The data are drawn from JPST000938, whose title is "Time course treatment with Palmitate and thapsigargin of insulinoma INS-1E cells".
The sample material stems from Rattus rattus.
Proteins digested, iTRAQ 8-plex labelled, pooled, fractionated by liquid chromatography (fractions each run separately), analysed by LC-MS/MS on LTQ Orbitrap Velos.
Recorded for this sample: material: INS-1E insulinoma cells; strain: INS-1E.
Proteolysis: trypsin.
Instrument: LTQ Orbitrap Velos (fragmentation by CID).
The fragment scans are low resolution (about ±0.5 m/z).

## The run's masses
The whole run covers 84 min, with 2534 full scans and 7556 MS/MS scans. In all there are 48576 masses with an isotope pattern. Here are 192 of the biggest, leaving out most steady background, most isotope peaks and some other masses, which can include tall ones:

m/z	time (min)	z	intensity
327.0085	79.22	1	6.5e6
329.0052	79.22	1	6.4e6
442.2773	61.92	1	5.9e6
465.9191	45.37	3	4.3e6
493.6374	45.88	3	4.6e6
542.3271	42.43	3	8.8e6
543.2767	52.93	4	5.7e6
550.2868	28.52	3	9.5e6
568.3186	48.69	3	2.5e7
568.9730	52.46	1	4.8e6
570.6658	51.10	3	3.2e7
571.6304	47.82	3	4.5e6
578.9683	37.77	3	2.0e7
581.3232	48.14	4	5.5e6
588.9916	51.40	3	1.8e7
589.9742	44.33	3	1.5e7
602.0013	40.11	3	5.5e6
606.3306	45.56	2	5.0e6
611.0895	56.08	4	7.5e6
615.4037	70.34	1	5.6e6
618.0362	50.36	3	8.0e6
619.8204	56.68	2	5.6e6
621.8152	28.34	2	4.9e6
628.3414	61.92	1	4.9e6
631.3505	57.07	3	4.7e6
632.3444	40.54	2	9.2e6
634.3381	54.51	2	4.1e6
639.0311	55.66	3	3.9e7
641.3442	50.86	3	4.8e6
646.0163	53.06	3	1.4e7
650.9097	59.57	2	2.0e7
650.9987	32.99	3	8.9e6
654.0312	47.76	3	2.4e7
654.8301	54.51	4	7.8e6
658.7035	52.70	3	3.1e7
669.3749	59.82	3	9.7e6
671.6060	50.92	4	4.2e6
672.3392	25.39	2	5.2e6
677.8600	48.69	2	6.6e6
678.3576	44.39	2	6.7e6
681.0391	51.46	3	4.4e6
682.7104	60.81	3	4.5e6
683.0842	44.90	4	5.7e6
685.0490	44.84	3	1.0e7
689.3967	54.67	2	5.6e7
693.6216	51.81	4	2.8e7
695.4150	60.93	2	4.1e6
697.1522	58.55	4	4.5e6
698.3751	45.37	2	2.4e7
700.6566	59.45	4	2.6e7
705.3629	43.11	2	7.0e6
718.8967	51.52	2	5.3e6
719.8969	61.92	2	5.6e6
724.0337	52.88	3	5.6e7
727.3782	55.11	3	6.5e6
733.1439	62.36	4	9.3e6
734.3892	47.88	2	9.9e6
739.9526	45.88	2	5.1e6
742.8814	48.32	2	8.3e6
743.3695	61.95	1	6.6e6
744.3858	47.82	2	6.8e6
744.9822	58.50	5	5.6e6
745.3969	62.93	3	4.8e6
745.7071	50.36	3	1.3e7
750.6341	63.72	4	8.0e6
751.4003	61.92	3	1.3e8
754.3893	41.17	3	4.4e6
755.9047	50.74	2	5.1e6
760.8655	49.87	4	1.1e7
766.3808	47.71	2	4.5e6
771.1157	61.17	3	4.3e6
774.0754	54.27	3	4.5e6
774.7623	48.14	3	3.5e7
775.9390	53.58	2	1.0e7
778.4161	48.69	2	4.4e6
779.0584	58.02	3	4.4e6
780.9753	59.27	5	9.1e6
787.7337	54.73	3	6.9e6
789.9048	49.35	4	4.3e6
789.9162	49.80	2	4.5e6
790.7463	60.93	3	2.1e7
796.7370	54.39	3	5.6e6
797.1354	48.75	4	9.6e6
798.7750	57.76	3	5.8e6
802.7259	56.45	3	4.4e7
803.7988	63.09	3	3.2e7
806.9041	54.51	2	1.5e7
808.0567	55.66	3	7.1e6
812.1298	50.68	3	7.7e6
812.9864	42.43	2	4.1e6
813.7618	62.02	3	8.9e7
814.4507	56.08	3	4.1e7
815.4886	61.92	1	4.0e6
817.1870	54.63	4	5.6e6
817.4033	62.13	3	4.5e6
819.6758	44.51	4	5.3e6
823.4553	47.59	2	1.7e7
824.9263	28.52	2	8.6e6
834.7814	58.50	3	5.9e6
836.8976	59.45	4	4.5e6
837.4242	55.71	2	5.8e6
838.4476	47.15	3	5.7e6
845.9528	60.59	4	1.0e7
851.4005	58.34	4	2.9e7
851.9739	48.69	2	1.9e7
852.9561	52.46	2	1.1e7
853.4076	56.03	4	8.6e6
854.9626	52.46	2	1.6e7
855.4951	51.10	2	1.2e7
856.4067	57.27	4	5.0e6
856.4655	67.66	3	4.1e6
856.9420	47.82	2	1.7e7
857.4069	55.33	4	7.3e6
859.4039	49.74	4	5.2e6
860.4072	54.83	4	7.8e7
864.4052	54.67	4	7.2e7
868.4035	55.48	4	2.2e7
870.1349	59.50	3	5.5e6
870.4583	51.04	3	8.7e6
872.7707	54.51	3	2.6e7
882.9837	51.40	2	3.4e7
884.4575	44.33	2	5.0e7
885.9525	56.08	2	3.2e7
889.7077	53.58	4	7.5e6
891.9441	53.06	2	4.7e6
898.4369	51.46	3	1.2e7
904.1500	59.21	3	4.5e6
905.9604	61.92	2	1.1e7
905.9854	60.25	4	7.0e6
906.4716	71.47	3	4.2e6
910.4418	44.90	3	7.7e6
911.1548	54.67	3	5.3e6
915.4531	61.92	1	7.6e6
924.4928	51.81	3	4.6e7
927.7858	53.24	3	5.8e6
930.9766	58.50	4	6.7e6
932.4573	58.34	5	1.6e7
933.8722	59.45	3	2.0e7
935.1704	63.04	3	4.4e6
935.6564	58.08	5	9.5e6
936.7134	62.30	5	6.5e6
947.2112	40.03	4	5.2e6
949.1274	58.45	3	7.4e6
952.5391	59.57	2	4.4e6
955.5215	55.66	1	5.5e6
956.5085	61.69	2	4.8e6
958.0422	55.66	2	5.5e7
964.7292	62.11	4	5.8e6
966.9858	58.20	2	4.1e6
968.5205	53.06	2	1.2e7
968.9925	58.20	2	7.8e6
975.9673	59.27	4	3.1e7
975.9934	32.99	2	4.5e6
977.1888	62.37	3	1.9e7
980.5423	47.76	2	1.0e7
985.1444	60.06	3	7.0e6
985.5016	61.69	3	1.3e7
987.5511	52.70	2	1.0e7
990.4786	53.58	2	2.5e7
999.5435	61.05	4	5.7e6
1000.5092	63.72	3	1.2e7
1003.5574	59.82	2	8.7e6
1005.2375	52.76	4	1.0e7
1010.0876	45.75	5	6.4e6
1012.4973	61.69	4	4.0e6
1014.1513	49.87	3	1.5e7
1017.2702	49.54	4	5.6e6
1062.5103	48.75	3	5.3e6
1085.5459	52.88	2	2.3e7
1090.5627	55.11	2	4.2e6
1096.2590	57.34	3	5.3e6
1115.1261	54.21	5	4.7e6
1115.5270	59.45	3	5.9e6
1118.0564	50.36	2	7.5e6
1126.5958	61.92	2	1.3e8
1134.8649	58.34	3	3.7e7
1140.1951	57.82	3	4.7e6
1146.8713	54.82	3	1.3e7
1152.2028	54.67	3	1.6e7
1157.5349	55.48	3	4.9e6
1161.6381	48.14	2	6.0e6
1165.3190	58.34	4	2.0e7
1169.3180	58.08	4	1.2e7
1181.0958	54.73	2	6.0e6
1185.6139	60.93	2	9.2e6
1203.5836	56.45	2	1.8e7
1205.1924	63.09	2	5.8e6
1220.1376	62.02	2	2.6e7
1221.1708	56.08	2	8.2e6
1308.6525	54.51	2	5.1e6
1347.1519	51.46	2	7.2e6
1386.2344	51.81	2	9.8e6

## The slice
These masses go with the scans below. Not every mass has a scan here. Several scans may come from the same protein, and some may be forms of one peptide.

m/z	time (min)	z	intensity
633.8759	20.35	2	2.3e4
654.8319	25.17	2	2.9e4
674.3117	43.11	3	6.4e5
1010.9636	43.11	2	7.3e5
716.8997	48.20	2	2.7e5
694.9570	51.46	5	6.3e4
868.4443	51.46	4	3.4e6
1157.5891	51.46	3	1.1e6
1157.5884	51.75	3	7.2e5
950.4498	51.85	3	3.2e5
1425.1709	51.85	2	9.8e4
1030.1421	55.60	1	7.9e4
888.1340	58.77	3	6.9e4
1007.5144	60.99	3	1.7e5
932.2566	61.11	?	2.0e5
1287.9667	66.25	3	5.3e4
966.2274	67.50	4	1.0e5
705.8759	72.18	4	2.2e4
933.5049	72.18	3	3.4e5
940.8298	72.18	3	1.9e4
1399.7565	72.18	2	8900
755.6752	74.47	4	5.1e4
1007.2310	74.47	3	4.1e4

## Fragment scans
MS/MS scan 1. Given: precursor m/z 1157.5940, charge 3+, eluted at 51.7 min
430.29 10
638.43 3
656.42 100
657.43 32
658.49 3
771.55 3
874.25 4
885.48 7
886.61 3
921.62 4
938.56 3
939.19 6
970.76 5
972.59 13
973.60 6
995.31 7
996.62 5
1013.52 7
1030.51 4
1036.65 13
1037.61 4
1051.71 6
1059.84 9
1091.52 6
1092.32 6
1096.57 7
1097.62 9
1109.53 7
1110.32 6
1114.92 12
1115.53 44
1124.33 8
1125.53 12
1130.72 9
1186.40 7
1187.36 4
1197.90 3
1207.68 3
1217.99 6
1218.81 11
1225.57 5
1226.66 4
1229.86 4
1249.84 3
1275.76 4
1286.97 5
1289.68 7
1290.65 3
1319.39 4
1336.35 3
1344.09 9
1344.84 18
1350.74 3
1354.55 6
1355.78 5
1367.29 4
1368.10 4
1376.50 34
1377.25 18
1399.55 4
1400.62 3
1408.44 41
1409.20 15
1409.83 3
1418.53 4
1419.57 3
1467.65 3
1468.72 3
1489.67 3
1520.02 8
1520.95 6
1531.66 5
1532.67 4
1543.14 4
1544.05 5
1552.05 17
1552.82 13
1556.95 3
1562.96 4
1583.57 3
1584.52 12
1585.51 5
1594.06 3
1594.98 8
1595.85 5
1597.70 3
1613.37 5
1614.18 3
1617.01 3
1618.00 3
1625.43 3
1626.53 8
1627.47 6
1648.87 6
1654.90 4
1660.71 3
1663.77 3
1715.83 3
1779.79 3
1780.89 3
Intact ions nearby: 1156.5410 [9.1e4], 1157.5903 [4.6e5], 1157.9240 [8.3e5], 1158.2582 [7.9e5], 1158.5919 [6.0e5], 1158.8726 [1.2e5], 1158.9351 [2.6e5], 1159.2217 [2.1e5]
Peak assignments:
430.29 y4
656.42 y6 +PE
771.55 y7 +D
885.48 y8 +N
1013.52 y9 +Q
1289.68 y11 +EM[+15.9949]
1418.53 y12 +E
1531.66 y13 +L
1660.71 y14 +E
1275.76 y19^2+
921.62 b5
1036.65 b6 +D
1468.72 b7 +K[+304.2054]
1229.86 b15^2+
1350.74 b17^2+ +QN
1408.44 b18^2+ +D
1556.95 b21^2+ +PEA
1613.37 b22^2+ +I
1648.87 b23^2+ +A
638.43 y6-18
1552.05 b8-18
657.43 y6 13C
886.61 y8 13C
1037.61 b6 13C
1290.65 y11 13C
1419.57 y12 13C
1532.67 y13 13C
Candidates:
1. [+42.0106]-M[+15.9949]EGLK[+304.2054]DK[+304.2054]TLQELEEM[+15.9949]QNDPEAIAR, 0.99
From: Vacuolar protein sorting 37C (Yeast) (Predicted) (Vps37c, M0R461, Rattus norvegicus)

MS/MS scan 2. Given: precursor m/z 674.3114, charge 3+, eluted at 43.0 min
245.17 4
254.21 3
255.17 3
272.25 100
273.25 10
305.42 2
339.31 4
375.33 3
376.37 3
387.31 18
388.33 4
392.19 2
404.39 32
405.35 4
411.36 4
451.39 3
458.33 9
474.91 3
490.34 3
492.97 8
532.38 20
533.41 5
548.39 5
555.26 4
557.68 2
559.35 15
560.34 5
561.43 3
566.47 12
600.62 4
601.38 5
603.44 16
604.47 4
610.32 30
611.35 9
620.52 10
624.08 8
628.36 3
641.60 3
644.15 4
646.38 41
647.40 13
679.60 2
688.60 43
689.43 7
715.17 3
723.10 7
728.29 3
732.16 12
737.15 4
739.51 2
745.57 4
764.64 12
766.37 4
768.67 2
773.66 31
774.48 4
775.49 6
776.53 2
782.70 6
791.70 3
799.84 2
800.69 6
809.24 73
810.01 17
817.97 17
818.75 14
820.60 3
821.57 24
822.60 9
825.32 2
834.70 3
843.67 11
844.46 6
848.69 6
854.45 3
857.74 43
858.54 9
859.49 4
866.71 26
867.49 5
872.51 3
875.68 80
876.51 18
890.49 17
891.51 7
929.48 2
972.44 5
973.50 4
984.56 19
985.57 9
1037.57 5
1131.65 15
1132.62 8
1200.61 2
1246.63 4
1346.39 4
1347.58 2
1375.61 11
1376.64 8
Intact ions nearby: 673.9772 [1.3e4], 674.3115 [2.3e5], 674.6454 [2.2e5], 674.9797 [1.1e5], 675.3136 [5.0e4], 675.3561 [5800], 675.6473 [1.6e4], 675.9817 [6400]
Peak assignments:
272.25 y2 +PR
387.31 y3 +D
458.33 y4 +A
559.35 y5 +T
646.38 y6 +S
775.49 y7 +E
890.49 y8 +D
1037.57 y9 +M[+15.9949]
1200.61 y10 +Y
404.39 b1 +[+304.2054]-V
532.38 b2 +Q
603.44 b3 +A
821.57 b4 +W[+31.9898]
984.56 b5 +Y
1131.65 b6 +M[+15.9949]
566.47 b6^2+
1246.63 b7 +D
624.08 b7^2+
1375.61 b8 +E
688.60 b8^2+
732.16 b9^2+ +S
817.97 b11^2+ +TA
875.68 b12^2+ +D
254.21 y2-18
628.36 y6-18
773.66 b10-18^2+
866.71 b12-18^2+
809.24 y13^2+ or b11-18^2+
405.35 b1 13C
533.41 b2 13C
560.34 y5 13C
604.47 b3 13C
647.40 y6 13C
776.53 y7 13C
822.60 b4 13C
891.51 y8 13C
985.57 b5 13C
1132.62 b6 13C
1376.64 b8 13C
Candidates:
1. [+304.2054]-VQAW[+31.9898]YM[+15.9949]DESTADPR, 0.90
From: Acireductone dioxygenase (Adi1, Q562C9, Rattus norvegicus)

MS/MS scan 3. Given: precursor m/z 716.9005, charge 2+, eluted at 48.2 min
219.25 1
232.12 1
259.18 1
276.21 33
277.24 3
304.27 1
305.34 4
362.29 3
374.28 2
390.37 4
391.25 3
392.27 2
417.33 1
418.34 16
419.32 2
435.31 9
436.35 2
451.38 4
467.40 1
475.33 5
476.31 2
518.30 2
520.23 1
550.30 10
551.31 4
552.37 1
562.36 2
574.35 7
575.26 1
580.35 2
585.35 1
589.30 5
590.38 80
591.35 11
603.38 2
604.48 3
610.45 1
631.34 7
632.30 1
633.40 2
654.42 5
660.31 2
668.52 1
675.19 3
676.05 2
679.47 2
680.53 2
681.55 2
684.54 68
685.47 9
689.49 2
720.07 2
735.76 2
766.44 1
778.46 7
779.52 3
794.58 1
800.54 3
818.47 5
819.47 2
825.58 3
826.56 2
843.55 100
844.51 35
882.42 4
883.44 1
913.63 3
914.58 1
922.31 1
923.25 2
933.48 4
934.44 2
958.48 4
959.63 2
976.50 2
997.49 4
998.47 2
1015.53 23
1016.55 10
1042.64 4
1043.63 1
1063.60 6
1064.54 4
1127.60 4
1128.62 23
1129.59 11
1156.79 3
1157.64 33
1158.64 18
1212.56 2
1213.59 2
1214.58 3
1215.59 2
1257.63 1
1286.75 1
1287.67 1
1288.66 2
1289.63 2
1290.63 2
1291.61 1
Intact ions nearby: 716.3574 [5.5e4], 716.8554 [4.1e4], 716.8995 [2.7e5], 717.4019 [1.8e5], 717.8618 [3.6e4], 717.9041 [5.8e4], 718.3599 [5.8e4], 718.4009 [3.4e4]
Peak assignments:
276.21 y2 +TR
391.25 y3 +D
633.40 y5 +LE
843.55 y7 +PL
958.48 y8 +D
1015.53 y9 +G
418.34 b1 +[+304.2054]-I
475.33 b2 +G
590.38 b3 +D
800.54 b5 +PL
913.63 b6 +L
1042.64 b7 +E
1157.64 b8 +D
997.49 y9-18
390.37 a1
419.32 b1 13C
476.31 b2 13C
591.35 b3 13C
844.51 y7 13C
914.58 b6 13C
959.63 y8 13C
1016.55 y9 13C
1043.63 b7 13C
1158.64 b8 13C
Candidates:
1. [+304.2054]-IGDPLLEDTR, 0.99
From: 4-trimethylaminobutyraldehyde dehydrogenase (Aldh9a1, Q9JLJ3, Rattus norvegicus)

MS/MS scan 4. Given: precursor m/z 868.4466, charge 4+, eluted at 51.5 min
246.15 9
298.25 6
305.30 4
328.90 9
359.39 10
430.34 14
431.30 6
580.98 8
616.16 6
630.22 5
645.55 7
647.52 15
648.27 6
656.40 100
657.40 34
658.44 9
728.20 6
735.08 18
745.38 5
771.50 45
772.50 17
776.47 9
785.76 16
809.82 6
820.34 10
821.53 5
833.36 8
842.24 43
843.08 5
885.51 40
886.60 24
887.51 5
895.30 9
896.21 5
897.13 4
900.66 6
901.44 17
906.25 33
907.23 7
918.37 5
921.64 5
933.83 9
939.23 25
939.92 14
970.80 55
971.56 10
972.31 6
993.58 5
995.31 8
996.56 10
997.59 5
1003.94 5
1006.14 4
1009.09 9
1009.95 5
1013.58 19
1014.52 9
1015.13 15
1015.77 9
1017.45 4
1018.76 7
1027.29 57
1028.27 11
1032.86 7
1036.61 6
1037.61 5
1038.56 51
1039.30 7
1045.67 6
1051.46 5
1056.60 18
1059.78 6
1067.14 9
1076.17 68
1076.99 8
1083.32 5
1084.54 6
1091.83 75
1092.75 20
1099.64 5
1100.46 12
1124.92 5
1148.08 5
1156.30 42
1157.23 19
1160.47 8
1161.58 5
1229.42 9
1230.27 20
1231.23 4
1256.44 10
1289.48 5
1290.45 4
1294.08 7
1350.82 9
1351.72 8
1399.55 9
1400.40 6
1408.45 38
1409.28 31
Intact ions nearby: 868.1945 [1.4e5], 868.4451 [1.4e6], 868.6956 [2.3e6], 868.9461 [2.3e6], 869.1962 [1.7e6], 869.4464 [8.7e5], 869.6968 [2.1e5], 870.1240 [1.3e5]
The same neutral mass as scan 1, in a different charge state and at about the same time. The peaks in common include that scan's b6, b17^2+, b18^2+, y4, y6, y7, y8 and y9.
Peak assignments:
246.15 y2 +AR
359.39 y3 +I
430.34 y4 +A
656.40 y6 +PE
328.90 y6^2+
771.50 y7 +D
885.51 y8 +N
1013.58 y9 +Q
1160.47 y10 +M[+15.9949]
580.98 y10^2+
895.30 y15^2+
921.64 b5
1036.61 b6 +D
735.08 b7^2+ +K[+304.2054]
785.76 b8^2+ +T
842.24 b9^2+ +L
906.25 b10^2+ +Q
970.80 b11^2+ +E
1027.29 b12^2+ +L
1091.83 b13^2+ +E
1156.30 b14^2+ +E
820.34 b15^3+ +M[+15.9949]
1350.82 b17^2+ +QN
1408.45 b18^2+ +D
939.23 b18^3+
1038.56 b21^3+ +PEA
1076.17 b22^3+ +I
996.56 y9-17
657.40 y6 13C
772.50 y7 13C
886.60 y8 13C
997.59 y9-17 13C
1014.52 y9 13C
1037.61 b6 13C
1161.58 y10 13C
Candidates:
1. [+42.0106]-M[+15.9949]EGLK[+304.2054]DK[+304.2054]TLQELEEM[+15.9949]QNDPEAIAR, 0.99
From: Vacuolar protein sorting 37C (Yeast) (Predicted) (Vps37c, M0R461, Rattus norvegicus)

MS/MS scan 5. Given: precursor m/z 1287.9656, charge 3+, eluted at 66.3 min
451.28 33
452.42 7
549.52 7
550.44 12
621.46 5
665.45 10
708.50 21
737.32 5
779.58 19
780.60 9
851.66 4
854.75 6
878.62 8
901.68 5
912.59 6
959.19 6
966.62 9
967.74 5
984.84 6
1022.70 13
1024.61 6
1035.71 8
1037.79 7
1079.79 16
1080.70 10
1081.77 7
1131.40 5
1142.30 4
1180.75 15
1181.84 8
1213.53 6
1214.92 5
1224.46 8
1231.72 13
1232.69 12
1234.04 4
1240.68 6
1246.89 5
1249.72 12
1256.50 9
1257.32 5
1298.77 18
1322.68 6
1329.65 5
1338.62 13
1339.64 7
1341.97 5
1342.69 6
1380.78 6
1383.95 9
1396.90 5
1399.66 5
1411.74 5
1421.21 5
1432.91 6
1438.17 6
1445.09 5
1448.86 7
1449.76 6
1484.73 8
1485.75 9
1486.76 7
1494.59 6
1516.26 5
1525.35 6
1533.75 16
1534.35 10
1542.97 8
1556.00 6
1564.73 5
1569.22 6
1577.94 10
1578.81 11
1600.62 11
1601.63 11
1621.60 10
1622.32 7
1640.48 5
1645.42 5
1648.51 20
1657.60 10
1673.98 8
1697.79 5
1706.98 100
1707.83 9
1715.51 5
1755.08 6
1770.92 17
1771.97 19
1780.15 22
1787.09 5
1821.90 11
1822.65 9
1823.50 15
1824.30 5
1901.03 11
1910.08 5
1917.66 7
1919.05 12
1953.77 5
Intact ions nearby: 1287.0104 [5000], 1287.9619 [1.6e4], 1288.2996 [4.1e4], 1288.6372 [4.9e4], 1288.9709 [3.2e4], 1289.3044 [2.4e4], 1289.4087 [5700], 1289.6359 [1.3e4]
Peak assignments:
451.28 y1 +K[+304.2054]
550.44 y2 +V
621.46 y3 +A
708.50 y4 +S
779.58 y5 +A
878.62 y6 +V
1022.70 y8 +GS
1079.79 y9 +G
1180.75 y10 +T
1380.78 y12 +LS
1448.86 y24^2+
665.45 b3 +[+304.2054]-FNV
966.62 b6 +GED
1338.62 b9 +C[+57.0215]P[+15.9949]V
1485.75 b10 +F
1770.92 b13 +DGL
1577.94 b26^2+
1621.60 b27^2+ +S
1249.72 y11-18
1411.74 b22-18^2+
780.60 y5 13C
967.74 b6 13C
1080.70 y9 13C
1181.84 y10 13C
1339.64 b9 13C
1486.76 b10 13C
1771.97 b13 13C
Candidates:
1. [+304.2054]-FNVGEDC[+57.0215]P[+15.9949]VFDGLFEFC[+57.0215]QLSTGGSVASAVK[+304.2054], 0.70
From: Histone deacetylase 1 (Hdac1, Q4QQW4, Rattus norvegicus), if the peptide is right

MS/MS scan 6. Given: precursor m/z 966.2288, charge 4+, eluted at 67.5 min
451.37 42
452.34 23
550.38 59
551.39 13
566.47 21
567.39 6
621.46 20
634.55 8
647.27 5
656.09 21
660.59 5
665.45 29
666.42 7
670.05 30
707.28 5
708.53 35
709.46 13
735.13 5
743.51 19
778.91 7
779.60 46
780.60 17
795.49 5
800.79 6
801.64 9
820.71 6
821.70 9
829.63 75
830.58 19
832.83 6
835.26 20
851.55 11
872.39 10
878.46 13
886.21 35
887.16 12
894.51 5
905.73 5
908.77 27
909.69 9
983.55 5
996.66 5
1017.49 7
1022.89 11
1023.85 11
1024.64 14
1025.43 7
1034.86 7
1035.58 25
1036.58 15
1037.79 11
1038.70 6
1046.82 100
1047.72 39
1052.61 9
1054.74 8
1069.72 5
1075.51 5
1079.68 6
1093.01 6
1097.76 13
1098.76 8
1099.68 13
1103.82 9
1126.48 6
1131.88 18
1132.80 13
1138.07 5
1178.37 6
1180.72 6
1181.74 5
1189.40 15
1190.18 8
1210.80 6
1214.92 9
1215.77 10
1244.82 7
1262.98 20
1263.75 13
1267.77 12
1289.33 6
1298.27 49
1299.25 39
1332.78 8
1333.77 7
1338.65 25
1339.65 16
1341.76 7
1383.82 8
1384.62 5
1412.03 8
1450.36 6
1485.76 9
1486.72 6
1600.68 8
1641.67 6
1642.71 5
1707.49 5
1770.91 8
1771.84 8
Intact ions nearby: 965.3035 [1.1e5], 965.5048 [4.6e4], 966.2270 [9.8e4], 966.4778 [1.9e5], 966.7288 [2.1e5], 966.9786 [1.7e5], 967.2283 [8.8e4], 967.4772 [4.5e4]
Peak assignments:
451.37 y1 +K[+304.2054]
550.38 y2 +V
621.46 y3 +A
708.53 y4 +S
779.60 y5 +A
878.46 y6 +V
1079.68 y9 +GGS
1180.72 y10 +T
1267.77 y11 +S
634.55 y11^2+
835.26 y14^2+ +C[+57.0215]QL
908.77 y15^2+ +F
1046.82 y17^2+ +FE
1131.88 y19^2+ +GL
1189.40 y20^2+ +D
1262.98 y21^2+ +F
566.47 b2 +[+304.2054]-FN
665.45 b3 +V
851.55 b5 +GE
1126.48 b7 +DC[+57.0215]
1338.65 b9 +P[+15.9949]V
670.05 b9^2+
1485.76 b10 +F
743.51 b10^2+
1600.68 b11 +D
829.63 b12^2+ +G
1770.91 b13 +L
886.21 b13^2+
1097.76 b16^2+ +FEF
1298.27 b19^2+ +C[+57.0215]QL
1341.76 b20^2+ +S
1289.33 b19-18^2+
1332.78 b20-18^2+
551.39 y2 13C
567.39 b2 13C
666.42 b3 13C
709.46 y4 13C
780.60 y5 13C
1181.74 y10 13C
1339.65 b9 13C
1486.72 b10 13C
1771.84 b13 13C
Candidates:
1. [+304.2054]-FNVGEDC[+57.0215]P[+15.9949]VFDGLFEFC[+57.0215]QLSTGGSVASAVK[+304.2054], 0.70
From: Histone deacetylase 1 (Hdac1, Q4QQW4, Rattus norvegicus), if the peptide is right

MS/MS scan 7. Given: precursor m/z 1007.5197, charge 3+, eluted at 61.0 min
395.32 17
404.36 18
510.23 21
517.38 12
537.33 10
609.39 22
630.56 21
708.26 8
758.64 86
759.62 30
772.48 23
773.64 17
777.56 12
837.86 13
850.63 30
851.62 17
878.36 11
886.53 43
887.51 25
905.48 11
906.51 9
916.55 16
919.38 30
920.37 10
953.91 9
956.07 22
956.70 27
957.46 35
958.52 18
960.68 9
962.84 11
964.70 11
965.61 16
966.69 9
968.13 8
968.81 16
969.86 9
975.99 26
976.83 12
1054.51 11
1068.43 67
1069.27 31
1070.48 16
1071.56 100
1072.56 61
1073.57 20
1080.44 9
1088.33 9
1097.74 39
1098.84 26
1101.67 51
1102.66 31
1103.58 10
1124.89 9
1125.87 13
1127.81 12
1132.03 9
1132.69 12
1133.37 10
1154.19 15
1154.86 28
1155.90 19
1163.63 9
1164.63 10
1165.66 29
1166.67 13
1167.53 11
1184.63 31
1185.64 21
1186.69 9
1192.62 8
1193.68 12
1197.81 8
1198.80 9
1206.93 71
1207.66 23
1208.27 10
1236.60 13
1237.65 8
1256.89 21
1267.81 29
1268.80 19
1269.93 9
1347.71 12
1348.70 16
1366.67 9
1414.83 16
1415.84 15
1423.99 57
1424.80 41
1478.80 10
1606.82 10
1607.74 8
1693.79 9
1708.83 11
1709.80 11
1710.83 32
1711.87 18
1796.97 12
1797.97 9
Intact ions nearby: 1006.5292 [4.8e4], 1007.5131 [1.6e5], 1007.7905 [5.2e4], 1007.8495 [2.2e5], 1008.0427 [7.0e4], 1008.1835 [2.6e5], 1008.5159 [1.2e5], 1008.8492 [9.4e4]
Peak assignments:
395.32 y3 +GYR
510.23 y4 +D
609.39 y5 +V
772.48 y6 +Y
886.53 y7 +N
957.46 y8 +A
1071.56 y9 +N
1184.63 y10 +I
1347.71 y11 +Y
1606.82 y14 +GSD
962.84 y17^2+ +GIM[+15.9949]
1132.03 y20^2+ +PLE
404.36 b1 +[+304.2054]-V
517.38 b2 +I
630.56 b3 +L
758.64 b4 +Q
968.81 b6 +PL
1097.74 b7 +E
1154.86 b8 +G
1267.81 b9 +I
1068.43 b17^2+
1206.93 b19^2+ +NY
1423.99 b23^2+
1054.51 y9-17
1197.81 b19-18^2+
1414.83 b10 or b23-18^2+
759.62 b4 13C
887.51 y7 13C
958.52 y8 13C
969.86 b6 13C
1072.56 y9 13C
1098.84 b7 13C
1155.90 b8 13C
1185.64 y10 13C
1268.80 b9 13C
1607.74 y14 13C
Candidates:
1. [+304.2054]-VILQPLEGIM[+15.9949]GSDYINANYVDGYR, 0.99
From: Receptor-type tyrosine-protein phosphatase S (Ptprs, Q64605, Rattus norvegicus)

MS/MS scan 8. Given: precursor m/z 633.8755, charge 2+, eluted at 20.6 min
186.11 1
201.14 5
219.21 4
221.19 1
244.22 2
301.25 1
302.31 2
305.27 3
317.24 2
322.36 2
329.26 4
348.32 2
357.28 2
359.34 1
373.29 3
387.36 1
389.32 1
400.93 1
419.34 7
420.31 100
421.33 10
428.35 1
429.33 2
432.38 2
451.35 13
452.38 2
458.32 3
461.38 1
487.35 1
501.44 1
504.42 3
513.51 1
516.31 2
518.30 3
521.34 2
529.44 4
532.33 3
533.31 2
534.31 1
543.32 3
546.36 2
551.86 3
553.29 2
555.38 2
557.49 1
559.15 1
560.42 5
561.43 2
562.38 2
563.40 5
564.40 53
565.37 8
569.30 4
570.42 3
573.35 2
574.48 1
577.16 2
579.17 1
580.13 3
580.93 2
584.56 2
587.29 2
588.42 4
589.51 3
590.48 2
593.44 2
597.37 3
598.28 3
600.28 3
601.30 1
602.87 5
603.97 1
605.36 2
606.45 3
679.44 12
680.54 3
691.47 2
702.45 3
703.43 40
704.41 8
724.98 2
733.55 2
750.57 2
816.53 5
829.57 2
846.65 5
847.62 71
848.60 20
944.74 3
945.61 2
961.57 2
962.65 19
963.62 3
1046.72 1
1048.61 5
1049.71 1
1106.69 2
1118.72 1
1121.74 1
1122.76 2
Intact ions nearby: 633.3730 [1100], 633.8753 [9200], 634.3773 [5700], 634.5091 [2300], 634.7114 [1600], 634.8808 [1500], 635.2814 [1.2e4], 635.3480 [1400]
Peak assignments: none
Candidates: unassigned

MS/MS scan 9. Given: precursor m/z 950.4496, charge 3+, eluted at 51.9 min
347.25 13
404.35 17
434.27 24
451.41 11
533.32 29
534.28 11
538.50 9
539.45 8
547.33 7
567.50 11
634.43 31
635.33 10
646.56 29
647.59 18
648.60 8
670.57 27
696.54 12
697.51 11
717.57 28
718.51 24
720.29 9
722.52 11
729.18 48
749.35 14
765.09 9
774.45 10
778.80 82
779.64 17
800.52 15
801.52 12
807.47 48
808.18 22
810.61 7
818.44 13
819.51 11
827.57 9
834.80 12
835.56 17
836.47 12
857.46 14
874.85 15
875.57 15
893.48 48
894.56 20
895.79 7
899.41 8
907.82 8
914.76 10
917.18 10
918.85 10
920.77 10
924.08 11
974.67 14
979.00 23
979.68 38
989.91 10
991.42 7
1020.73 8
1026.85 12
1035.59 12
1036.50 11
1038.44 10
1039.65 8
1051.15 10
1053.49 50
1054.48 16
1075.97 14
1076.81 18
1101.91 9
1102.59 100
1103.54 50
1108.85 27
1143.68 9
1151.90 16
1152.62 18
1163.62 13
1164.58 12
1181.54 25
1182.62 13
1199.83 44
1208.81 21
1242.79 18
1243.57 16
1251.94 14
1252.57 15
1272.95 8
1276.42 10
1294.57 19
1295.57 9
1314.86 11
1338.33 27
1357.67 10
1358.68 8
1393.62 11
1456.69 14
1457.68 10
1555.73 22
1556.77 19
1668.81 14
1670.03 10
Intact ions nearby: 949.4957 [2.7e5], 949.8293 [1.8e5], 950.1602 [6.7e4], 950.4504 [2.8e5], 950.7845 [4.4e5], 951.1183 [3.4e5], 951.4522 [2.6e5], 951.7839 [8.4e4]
Peak assignments:
347.25 y3 +GDR
434.27 y4 +S
547.33 y5 +L
634.43 y6 +S
749.35 y7 +D
836.47 y8 +S
893.48 y9 +G
1053.49 y10 +C[+57.0215]
1181.54 y11 +Q
1294.57 y12 +L
1393.62 y13 +V
404.35 b1 +[+304.2054]-V
827.57 b4 +M[+15.9949]EM[+15.9949]
1102.59 b6 +FQ
1357.67 b9 +PSA
1456.69 b10 +V
729.18 b10^2+
778.80 b11^2+ +V
899.41 b13^2+ +LQ
979.00 b14^2+ +C[+57.0215]
1051.15 b16^2+ +GS
1108.85 b17^2+ +D
1208.81 b19^2+ +SL
1338.33 b22^2+ +SGD
818.44 y8-18
533.32 b2-18
1199.83 b19-18^2+
534.28 b2-18 13C
635.33 y6 13C
894.56 y9 13C
1054.48 y10 13C
1103.54 b6 13C
1295.57 y12 13C
1358.68 b9 13C
1457.68 b10 13C
Candidates:
1. [+304.2054]-VM[+15.9949]EM[+15.9949]FQPSAVVLQC[+57.0215]GSDSLSGDR, 0.99
From: Histone deacetylase 1 (Hdac1, Q4QQW4, Rattus norvegicus)

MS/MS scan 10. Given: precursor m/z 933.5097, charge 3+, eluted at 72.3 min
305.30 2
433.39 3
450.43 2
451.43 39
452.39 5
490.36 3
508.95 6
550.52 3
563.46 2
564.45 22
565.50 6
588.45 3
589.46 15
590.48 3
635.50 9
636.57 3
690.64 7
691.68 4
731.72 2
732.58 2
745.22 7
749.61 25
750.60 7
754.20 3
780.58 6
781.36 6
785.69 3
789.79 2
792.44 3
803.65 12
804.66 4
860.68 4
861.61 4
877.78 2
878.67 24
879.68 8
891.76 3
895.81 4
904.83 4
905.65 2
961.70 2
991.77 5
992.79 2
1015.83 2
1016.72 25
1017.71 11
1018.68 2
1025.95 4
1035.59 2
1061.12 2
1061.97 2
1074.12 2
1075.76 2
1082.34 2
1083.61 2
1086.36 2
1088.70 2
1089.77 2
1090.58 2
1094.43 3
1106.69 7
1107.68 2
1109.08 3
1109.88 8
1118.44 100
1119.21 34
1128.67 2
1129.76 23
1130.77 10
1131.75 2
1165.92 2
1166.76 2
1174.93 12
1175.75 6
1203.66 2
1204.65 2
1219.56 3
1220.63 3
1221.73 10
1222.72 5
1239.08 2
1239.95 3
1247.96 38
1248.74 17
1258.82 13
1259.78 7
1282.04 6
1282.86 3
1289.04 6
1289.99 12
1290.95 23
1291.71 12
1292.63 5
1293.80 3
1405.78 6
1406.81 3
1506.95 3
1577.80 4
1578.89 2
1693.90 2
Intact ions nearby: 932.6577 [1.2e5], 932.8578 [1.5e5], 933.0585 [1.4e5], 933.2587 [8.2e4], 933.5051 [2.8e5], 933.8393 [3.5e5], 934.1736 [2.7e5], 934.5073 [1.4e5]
Peak assignments:
451.43 y1 +K[+304.2054]
564.45 y2 +L
635.50 y3 +A
749.61 y4 +N
878.67 y5 +E
991.77 y6 +L
1106.69 y7 +D
1221.73 y8 +D
490.36 b3 +[+304.2054]-GAG
589.46 b4 +V
690.64 b5 +T
803.65 b6 +L
1016.72 b8 +NV
1129.76 b9 +L
1258.82 b10 +E
1405.78 b11 +M[+15.9949]
1506.95 b12 +T
754.20 b12^2+
1118.44 b19^2+
860.68 y5-18
1174.93 b20^2+ or y19-18^2+
452.39 y1 13C
565.50 y2 13C
590.48 b4 13C
636.57 y3 13C
691.68 b5 13C
750.60 y4 13C
804.66 b6 13C
879.68 y5 13C
992.79 y6 13C
1017.71 b8 13C
1107.68 y7 13C
1130.77 b9 13C
1222.72 y8 13C
1259.78 b10 13C
1406.81 b11 13C
Candidates:
1. [+304.2054]-GAGVTLNVLEM[+15.9949]TADDLENALK[+304.2054], 0.99
From: UDP-glucuronosyltransferase 1A7 (Ugt1a7, Q64633, Rattus norvegicus) (or a close relative)

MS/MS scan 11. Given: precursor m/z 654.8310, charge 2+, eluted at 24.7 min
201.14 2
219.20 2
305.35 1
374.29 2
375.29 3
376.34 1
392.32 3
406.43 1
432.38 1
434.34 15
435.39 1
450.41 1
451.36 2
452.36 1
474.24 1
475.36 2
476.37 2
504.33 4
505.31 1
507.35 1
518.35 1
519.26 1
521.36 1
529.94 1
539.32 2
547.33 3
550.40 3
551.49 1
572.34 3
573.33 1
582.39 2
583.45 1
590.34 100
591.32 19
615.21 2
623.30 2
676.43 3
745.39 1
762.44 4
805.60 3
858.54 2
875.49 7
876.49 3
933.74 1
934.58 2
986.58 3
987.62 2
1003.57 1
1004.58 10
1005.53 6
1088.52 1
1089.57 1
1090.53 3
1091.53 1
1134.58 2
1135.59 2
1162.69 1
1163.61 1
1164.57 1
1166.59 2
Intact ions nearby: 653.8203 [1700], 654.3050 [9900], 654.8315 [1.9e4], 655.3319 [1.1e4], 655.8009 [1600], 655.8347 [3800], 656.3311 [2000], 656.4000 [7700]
Peak assignments:
375.29 y3 +AER
504.33 y4 +E
762.44 y6 +EE
875.49 y7 +I
434.34 b1 +[+304.2054]-E
547.33 b2 +I
676.43 b3 +E
805.60 b4 +E
934.58 b5 +E
1134.58 b7 +AE
376.34 y3 13C
435.39 b1 13C
505.31 y4 13C
876.49 y7 13C
1135.59 b7 13C
Candidates:
1. [+304.2054]-EIEEEAER, 0.99
From: Inner centromere protein (Incenp, A0A8I5ZZ56, Rattus norvegicus)

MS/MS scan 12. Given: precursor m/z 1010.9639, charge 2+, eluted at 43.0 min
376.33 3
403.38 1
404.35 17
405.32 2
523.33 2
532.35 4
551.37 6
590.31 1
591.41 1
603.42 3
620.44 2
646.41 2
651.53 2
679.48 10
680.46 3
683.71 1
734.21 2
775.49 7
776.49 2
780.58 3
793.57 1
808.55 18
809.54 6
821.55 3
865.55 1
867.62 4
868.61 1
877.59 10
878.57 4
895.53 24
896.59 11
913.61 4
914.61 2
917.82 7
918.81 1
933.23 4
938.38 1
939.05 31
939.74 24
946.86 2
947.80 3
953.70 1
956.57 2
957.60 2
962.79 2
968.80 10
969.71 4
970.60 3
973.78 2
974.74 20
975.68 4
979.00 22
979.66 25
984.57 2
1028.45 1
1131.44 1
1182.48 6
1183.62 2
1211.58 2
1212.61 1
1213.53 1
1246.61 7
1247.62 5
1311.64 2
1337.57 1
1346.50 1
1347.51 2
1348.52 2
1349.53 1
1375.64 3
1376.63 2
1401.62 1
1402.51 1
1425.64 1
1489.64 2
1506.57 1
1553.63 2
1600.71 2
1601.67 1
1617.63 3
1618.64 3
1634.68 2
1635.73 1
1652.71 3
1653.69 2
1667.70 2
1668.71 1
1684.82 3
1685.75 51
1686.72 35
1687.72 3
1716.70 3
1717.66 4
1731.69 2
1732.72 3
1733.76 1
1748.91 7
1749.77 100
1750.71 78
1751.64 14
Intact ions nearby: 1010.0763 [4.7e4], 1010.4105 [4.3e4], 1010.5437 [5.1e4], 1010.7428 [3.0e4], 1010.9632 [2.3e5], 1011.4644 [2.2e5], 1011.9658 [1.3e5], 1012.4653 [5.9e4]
The same neutral mass as scan 2, at another charge and at about the same time. The peaks in common include that scan's b1, b2, b3, b4, b5, b7, b8 and y7.
Peak assignments:
775.49 y7
404.35 b1 +[+304.2054]-V
532.35 b2 +Q
603.42 b3 +A
821.55 b4 +W[+31.9898]
984.57 b5 +Y
1246.61 b7 +M[+15.9949]D
1375.64 b8 +E
1749.77 b12
1182.48 y10-18
1731.69 b12-18
1732.72 b12-17
376.33 a1
956.57 a5
405.32 b1 13C
776.49 y7 13C
1247.62 b7 13C
1376.63 b8 13C
1733.76 b12-17 13C
1750.71 b12 13C
Candidates:
1. [+304.2054]-VQAW[+31.9898]YM[+15.9949]DESTADPR, 0.90
From: Acireductone dioxygenase (Adi1, Q562C9, Rattus norvegicus)

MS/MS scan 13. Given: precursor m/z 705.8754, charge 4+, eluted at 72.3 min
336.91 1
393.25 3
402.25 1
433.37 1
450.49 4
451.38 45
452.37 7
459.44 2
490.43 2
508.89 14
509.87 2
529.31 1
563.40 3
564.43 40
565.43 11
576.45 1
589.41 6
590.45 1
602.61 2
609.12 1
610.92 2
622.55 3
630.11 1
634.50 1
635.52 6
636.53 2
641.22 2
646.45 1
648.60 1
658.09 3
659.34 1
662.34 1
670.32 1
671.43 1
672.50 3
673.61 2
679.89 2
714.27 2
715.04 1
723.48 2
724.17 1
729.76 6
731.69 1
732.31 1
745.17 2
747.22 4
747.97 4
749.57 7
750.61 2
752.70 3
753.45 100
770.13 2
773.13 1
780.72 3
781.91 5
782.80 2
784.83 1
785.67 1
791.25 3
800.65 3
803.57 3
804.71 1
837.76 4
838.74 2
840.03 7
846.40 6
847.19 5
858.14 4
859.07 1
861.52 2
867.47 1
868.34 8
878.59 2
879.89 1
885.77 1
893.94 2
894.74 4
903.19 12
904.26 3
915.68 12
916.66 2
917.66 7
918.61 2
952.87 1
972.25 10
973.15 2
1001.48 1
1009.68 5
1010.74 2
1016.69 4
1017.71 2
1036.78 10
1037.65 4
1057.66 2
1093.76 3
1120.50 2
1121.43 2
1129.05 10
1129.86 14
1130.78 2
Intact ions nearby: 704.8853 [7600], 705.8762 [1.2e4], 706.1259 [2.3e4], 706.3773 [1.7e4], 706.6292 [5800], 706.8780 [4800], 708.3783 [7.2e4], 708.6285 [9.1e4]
Compared with scan 10, the neutral mass is about 21.97 Da heavier. The peaks in common include that scan's b6, b8, b9, y1, y2, y3, y4 and y5. Shifted by that mass, divided by the ion's charge: scan 10's b19^2+ to 1129.05.
Peak assignments:
451.38 y1 +K[+304.2054]
564.43 y2 +L
635.52 y3 +A
749.57 y4 +N
878.59 y5 +E
781.91 y11^2+
903.19 y13^2+ +LE
1009.68 y15^2+ +NV
490.43 b3 +[+304.2054]-GAG
589.41 b4 +V
803.57 b6 +TL
917.66 b7 +N
1016.69 b8 +V
508.89 b8^2+
1129.86 b9 +L
915.68 b15^2+
972.25 b16^2+ +L
1036.78 b17^2+ +E
1129.05 b19^2+ +NA
672.50 b5-18
753.45 b12^2+ or b19^3+
452.37 y1 13C
565.43 y2 13C
590.45 b4 13C
636.53 y3 13C
750.61 y4 13C
804.71 b6 13C
918.61 b7 13C
1017.71 b8 13C
1130.78 b9 13C
Candidates:
1. [+304.2054]-GAGVTLNVLEM[+15.9949]TADDLENALK[+304.2054], carrying a sodium ion in place of a proton (+21.982 Da) at an undetermined site, 0.90
From: UDP-glucuronosyltransferase 1A7 (Ugt1a7, Q64633, Rattus norvegicus) (or a close relative)

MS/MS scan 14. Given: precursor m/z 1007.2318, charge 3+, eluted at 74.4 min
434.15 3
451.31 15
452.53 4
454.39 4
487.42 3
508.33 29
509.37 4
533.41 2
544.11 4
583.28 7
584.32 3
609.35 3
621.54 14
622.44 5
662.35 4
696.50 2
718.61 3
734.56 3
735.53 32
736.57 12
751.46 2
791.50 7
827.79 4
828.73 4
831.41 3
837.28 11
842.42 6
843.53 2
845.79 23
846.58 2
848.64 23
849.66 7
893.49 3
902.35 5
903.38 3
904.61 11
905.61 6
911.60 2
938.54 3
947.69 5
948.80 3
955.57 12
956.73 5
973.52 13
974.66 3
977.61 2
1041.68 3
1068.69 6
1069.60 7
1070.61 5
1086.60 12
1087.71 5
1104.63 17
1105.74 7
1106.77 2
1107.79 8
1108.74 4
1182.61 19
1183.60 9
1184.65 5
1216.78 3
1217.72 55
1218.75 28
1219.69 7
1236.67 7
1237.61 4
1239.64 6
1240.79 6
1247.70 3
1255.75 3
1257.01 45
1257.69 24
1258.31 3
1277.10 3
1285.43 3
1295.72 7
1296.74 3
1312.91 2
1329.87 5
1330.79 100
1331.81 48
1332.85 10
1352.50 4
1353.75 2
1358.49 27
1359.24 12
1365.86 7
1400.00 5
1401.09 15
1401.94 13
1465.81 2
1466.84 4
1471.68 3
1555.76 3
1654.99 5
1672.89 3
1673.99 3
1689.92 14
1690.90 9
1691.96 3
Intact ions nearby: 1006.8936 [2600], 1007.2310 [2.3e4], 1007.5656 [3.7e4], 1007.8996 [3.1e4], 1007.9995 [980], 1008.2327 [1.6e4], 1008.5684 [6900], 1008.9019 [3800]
Peak assignments:
451.31 y1 +K[+304.2054]
508.33 y2 +G
621.54 y3 +L
735.53 y4 +N
848.64 y5 +L
947.69 y6 +V
1107.79 y7 +C[+57.0215]
1236.67 y8 +E
1365.86 y9 +E
1689.92 y12 +PQV
845.79 y12^2+
533.41 b2 +[+304.2054]-EV
662.35 b3 +E
791.50 b4 +E
904.61 b5 +I
1104.63 b7 +SL
1217.72 b8 +L
1330.79 b9 +L
1654.99 b12 +PQV
1257.01 b19^2+
973.52 b6-18
1086.60 b16^2+ or b7-18
509.37 y2 13C
622.44 y3 13C
736.57 y4 13C
849.66 y5 13C
905.61 b5 13C
948.80 y6 13C
974.66 b6-18 13C
1105.74 b7 13C
1108.74 y7 13C
1237.61 y8 13C
1331.81 b9 13C
1690.90 y12 13C
Candidates:
1. [+304.2054]-EVEEISLLLPQVEEC[+57.0215]VLNLGK[+304.2054], 0.99
From: Nucleolar protein 56 (Nop56, F7FCF9, Rattus norvegicus)

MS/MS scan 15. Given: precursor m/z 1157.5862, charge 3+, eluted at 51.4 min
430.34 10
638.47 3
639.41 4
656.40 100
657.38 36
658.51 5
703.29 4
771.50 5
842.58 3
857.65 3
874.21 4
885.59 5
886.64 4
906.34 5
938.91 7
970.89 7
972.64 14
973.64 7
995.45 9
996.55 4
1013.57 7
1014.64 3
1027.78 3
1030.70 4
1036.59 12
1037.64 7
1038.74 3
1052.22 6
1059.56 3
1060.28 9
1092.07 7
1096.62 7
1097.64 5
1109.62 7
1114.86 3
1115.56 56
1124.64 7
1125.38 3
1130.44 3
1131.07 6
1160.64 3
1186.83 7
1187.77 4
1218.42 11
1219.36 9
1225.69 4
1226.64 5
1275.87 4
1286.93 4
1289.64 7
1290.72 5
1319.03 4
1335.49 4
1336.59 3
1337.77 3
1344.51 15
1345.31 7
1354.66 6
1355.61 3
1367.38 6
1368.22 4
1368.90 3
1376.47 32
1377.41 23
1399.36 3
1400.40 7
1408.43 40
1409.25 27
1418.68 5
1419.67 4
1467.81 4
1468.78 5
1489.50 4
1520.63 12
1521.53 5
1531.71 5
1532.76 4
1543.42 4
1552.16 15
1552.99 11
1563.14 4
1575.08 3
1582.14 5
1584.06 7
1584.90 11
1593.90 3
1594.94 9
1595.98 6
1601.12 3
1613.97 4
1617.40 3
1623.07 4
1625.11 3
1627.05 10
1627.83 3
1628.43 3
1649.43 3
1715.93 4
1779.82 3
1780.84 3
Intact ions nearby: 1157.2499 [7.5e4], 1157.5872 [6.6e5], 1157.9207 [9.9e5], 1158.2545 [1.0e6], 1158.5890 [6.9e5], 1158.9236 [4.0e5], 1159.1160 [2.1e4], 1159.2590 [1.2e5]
Same neutral mass as scan 4, in a different charge state and at about the same time. Recurring here: scan 4's b6, b18^2+, y4, y6, y7, y8, y9 and y10.
Peak assignments:
430.34 y4
656.40 y6 +PE
771.50 y7 +D
885.59 y8 +N
1013.57 y9 +Q
1160.64 y10 +M[+15.9949]
1289.64 y11 +E
1418.68 y12 +E
1531.71 y13 +L
1218.42 y18^2+
1275.87 y19^2+ +D
1036.59 b6
1468.78 b7 +K[+304.2054]
1408.43 b18^2+
995.45 y9-18
657.38 y6 13C
1014.64 y9 13C
1037.64 b6 13C
1290.72 y11 13C
1419.67 y12 13C
1532.76 y13 13C
Candidates:
1. [+42.0106]-M[+15.9949]EGLK[+304.2054]DK[+304.2054]TLQELEEM[+15.9949]QNDPEAIAR, 0.99
From: Vacuolar protein sorting 37C (Yeast) (Predicted) (Vps37c, M0R461, Rattus norvegicus)

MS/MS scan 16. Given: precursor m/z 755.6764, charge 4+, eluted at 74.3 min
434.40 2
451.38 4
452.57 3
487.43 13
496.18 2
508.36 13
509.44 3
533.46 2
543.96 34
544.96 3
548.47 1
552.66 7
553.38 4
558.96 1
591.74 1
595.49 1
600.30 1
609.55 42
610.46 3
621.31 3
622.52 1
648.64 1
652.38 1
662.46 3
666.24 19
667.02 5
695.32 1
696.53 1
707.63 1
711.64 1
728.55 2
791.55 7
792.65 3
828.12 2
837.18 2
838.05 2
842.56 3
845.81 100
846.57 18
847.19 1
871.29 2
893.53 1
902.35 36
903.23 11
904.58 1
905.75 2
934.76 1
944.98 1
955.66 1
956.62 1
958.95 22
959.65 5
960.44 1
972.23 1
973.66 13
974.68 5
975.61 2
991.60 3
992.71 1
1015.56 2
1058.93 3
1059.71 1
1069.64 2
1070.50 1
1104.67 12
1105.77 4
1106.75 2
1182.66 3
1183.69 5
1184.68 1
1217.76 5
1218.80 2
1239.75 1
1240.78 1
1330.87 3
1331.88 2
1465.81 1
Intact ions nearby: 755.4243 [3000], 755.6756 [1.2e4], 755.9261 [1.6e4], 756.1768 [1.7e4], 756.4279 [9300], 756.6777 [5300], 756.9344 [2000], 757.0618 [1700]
The same neutral mass as scan 14, in a different charge state and at about the same time. The peaks in common include that scan's b3, b4, b7, b8, b9, y1, y2 and y12^2+.
Peak assignments:
451.38 y1 +K[+304.2054]
508.36 y2 +G
845.81 y12^2+
902.35 y13^2+ +L
958.95 y14^2+ +L
1058.93 y16^2+ +SL
662.46 b3 +[+304.2054]-EVE
791.55 b4 +E
991.60 b6 +IS
1104.67 b7 +L
1217.76 b8 +L
609.55 b8^2+
1330.87 b9 +L
666.24 b9^2+
973.66 b6-18
487.43 b6-18^2+
509.44 y2 13C
792.65 b4 13C
974.68 b6-18 13C
992.71 b6 13C
1105.77 b7 13C
1331.88 b9 13C
Candidates:
1. [+304.2054]-EVEEISLLLPQVEEC[+57.0215]VLNLGK[+304.2054], 0.99
From: Nucleolar protein 56 (Nop56, F7FCF9, Rattus norvegicus)

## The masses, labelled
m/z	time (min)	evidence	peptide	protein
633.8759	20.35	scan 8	not assigned	-
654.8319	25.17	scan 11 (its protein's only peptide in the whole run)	[+304.2054]-EIEEEAER	Incenp (rests on one peptide)
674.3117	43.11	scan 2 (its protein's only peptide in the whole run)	[+304.2054]-VQAW[+31.9898]YM[+15.9949]DESTADPR	Adi1 (rests on one peptide)
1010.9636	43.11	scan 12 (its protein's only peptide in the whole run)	[+304.2054]-VQAW[+31.9898]YM[+15.9949]DESTADPR	Adi1 (rests on one peptide)
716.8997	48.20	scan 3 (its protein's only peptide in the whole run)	[+304.2054]-IGDPLLEDTR	Aldh9a1 (rests on one peptide)
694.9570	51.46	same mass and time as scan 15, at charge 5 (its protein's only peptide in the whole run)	[+42.0106]-M[+15.9949]EGLK[+304.2054]DK[+304.2054]TLQELEEM[+15.9949]QNDPEAIAR	Vps37c (rests on one peptide)
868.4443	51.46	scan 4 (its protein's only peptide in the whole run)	[+42.0106]-M[+15.9949]EGLK[+304.2054]DK[+304.2054]TLQELEEM[+15.9949]QNDPEAIAR	Vps37c (rests on one peptide)
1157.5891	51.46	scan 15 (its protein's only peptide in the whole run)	[+42.0106]-M[+15.9949]EGLK[+304.2054]DK[+304.2054]TLQELEEM[+15.9949]QNDPEAIAR	Vps37c (rests on one peptide)
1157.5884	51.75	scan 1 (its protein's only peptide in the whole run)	[+42.0106]-M[+15.9949]EGLK[+304.2054]DK[+304.2054]TLQELEEM[+15.9949]QNDPEAIAR	Vps37c (rests on one peptide)
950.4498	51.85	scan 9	[+304.2054]-VM[+15.9949]EM[+15.9949]FQPSAVVLQC[+57.0215]GSDSLSGDR	Hdac1
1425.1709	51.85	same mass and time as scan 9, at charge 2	[+304.2054]-VM[+15.9949]EM[+15.9949]FQPSAVVLQC[+57.0215]GSDSLSGDR	Hdac1
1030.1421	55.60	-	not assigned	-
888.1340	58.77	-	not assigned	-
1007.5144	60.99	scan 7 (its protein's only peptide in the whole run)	[+304.2054]-VILQPLEGIM[+15.9949]GSDYINANYVDGYR	Ptprs (rests on one peptide)
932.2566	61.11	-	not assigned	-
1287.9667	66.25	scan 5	[+304.2054]-FNVGEDC[+57.0215]P[+15.9949]VFDGLFEFC[+57.0215]QLSTGGSVASAVK[+304.2054] (uncertain)	Hdac1, if the peptide is right
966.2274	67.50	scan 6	[+304.2054]-FNVGEDC[+57.0215]P[+15.9949]VFDGLFEFC[+57.0215]QLSTGGSVASAVK[+304.2054] (uncertain)	Hdac1, if the peptide is right
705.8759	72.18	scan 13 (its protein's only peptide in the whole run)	[+304.2054]-GAGVTLNVLEM[+15.9949]TADDLENALK[+304.2054], carrying a sodium ion in place of a proton (+21.982 Da) at an undetermined site	Ugt1a7 (or a close relative) (rests on one peptide)
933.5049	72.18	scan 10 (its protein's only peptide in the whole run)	[+304.2054]-GAGVTLNVLEM[+15.9949]TADDLENALK[+304.2054]	Ugt1a7 (or a close relative) (rests on one peptide)
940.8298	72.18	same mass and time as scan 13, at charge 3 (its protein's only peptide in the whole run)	[+304.2054]-GAGVTLNVLEM[+15.9949]TADDLENALK[+304.2054] + a sodium ion in place of a proton (+21.982 Da) (site open)	Ugt1a7 (or a close relative) (rests on one peptide)
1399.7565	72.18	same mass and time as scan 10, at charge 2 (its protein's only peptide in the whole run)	[+304.2054]-GAGVTLNVLEM[+15.9949]TADDLENALK[+304.2054]	Ugt1a7 (or a close relative) (rests on one peptide)
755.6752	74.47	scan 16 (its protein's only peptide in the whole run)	[+304.2054]-EVEEISLLLPQVEEC[+57.0215]VLNLGK[+304.2054]	Nop56 (rests on one peptide)
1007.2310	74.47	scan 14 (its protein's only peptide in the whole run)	[+304.2054]-EVEEISLLLPQVEEC[+57.0215]VLNLGK[+304.2054]	Nop56 (rests on one peptide)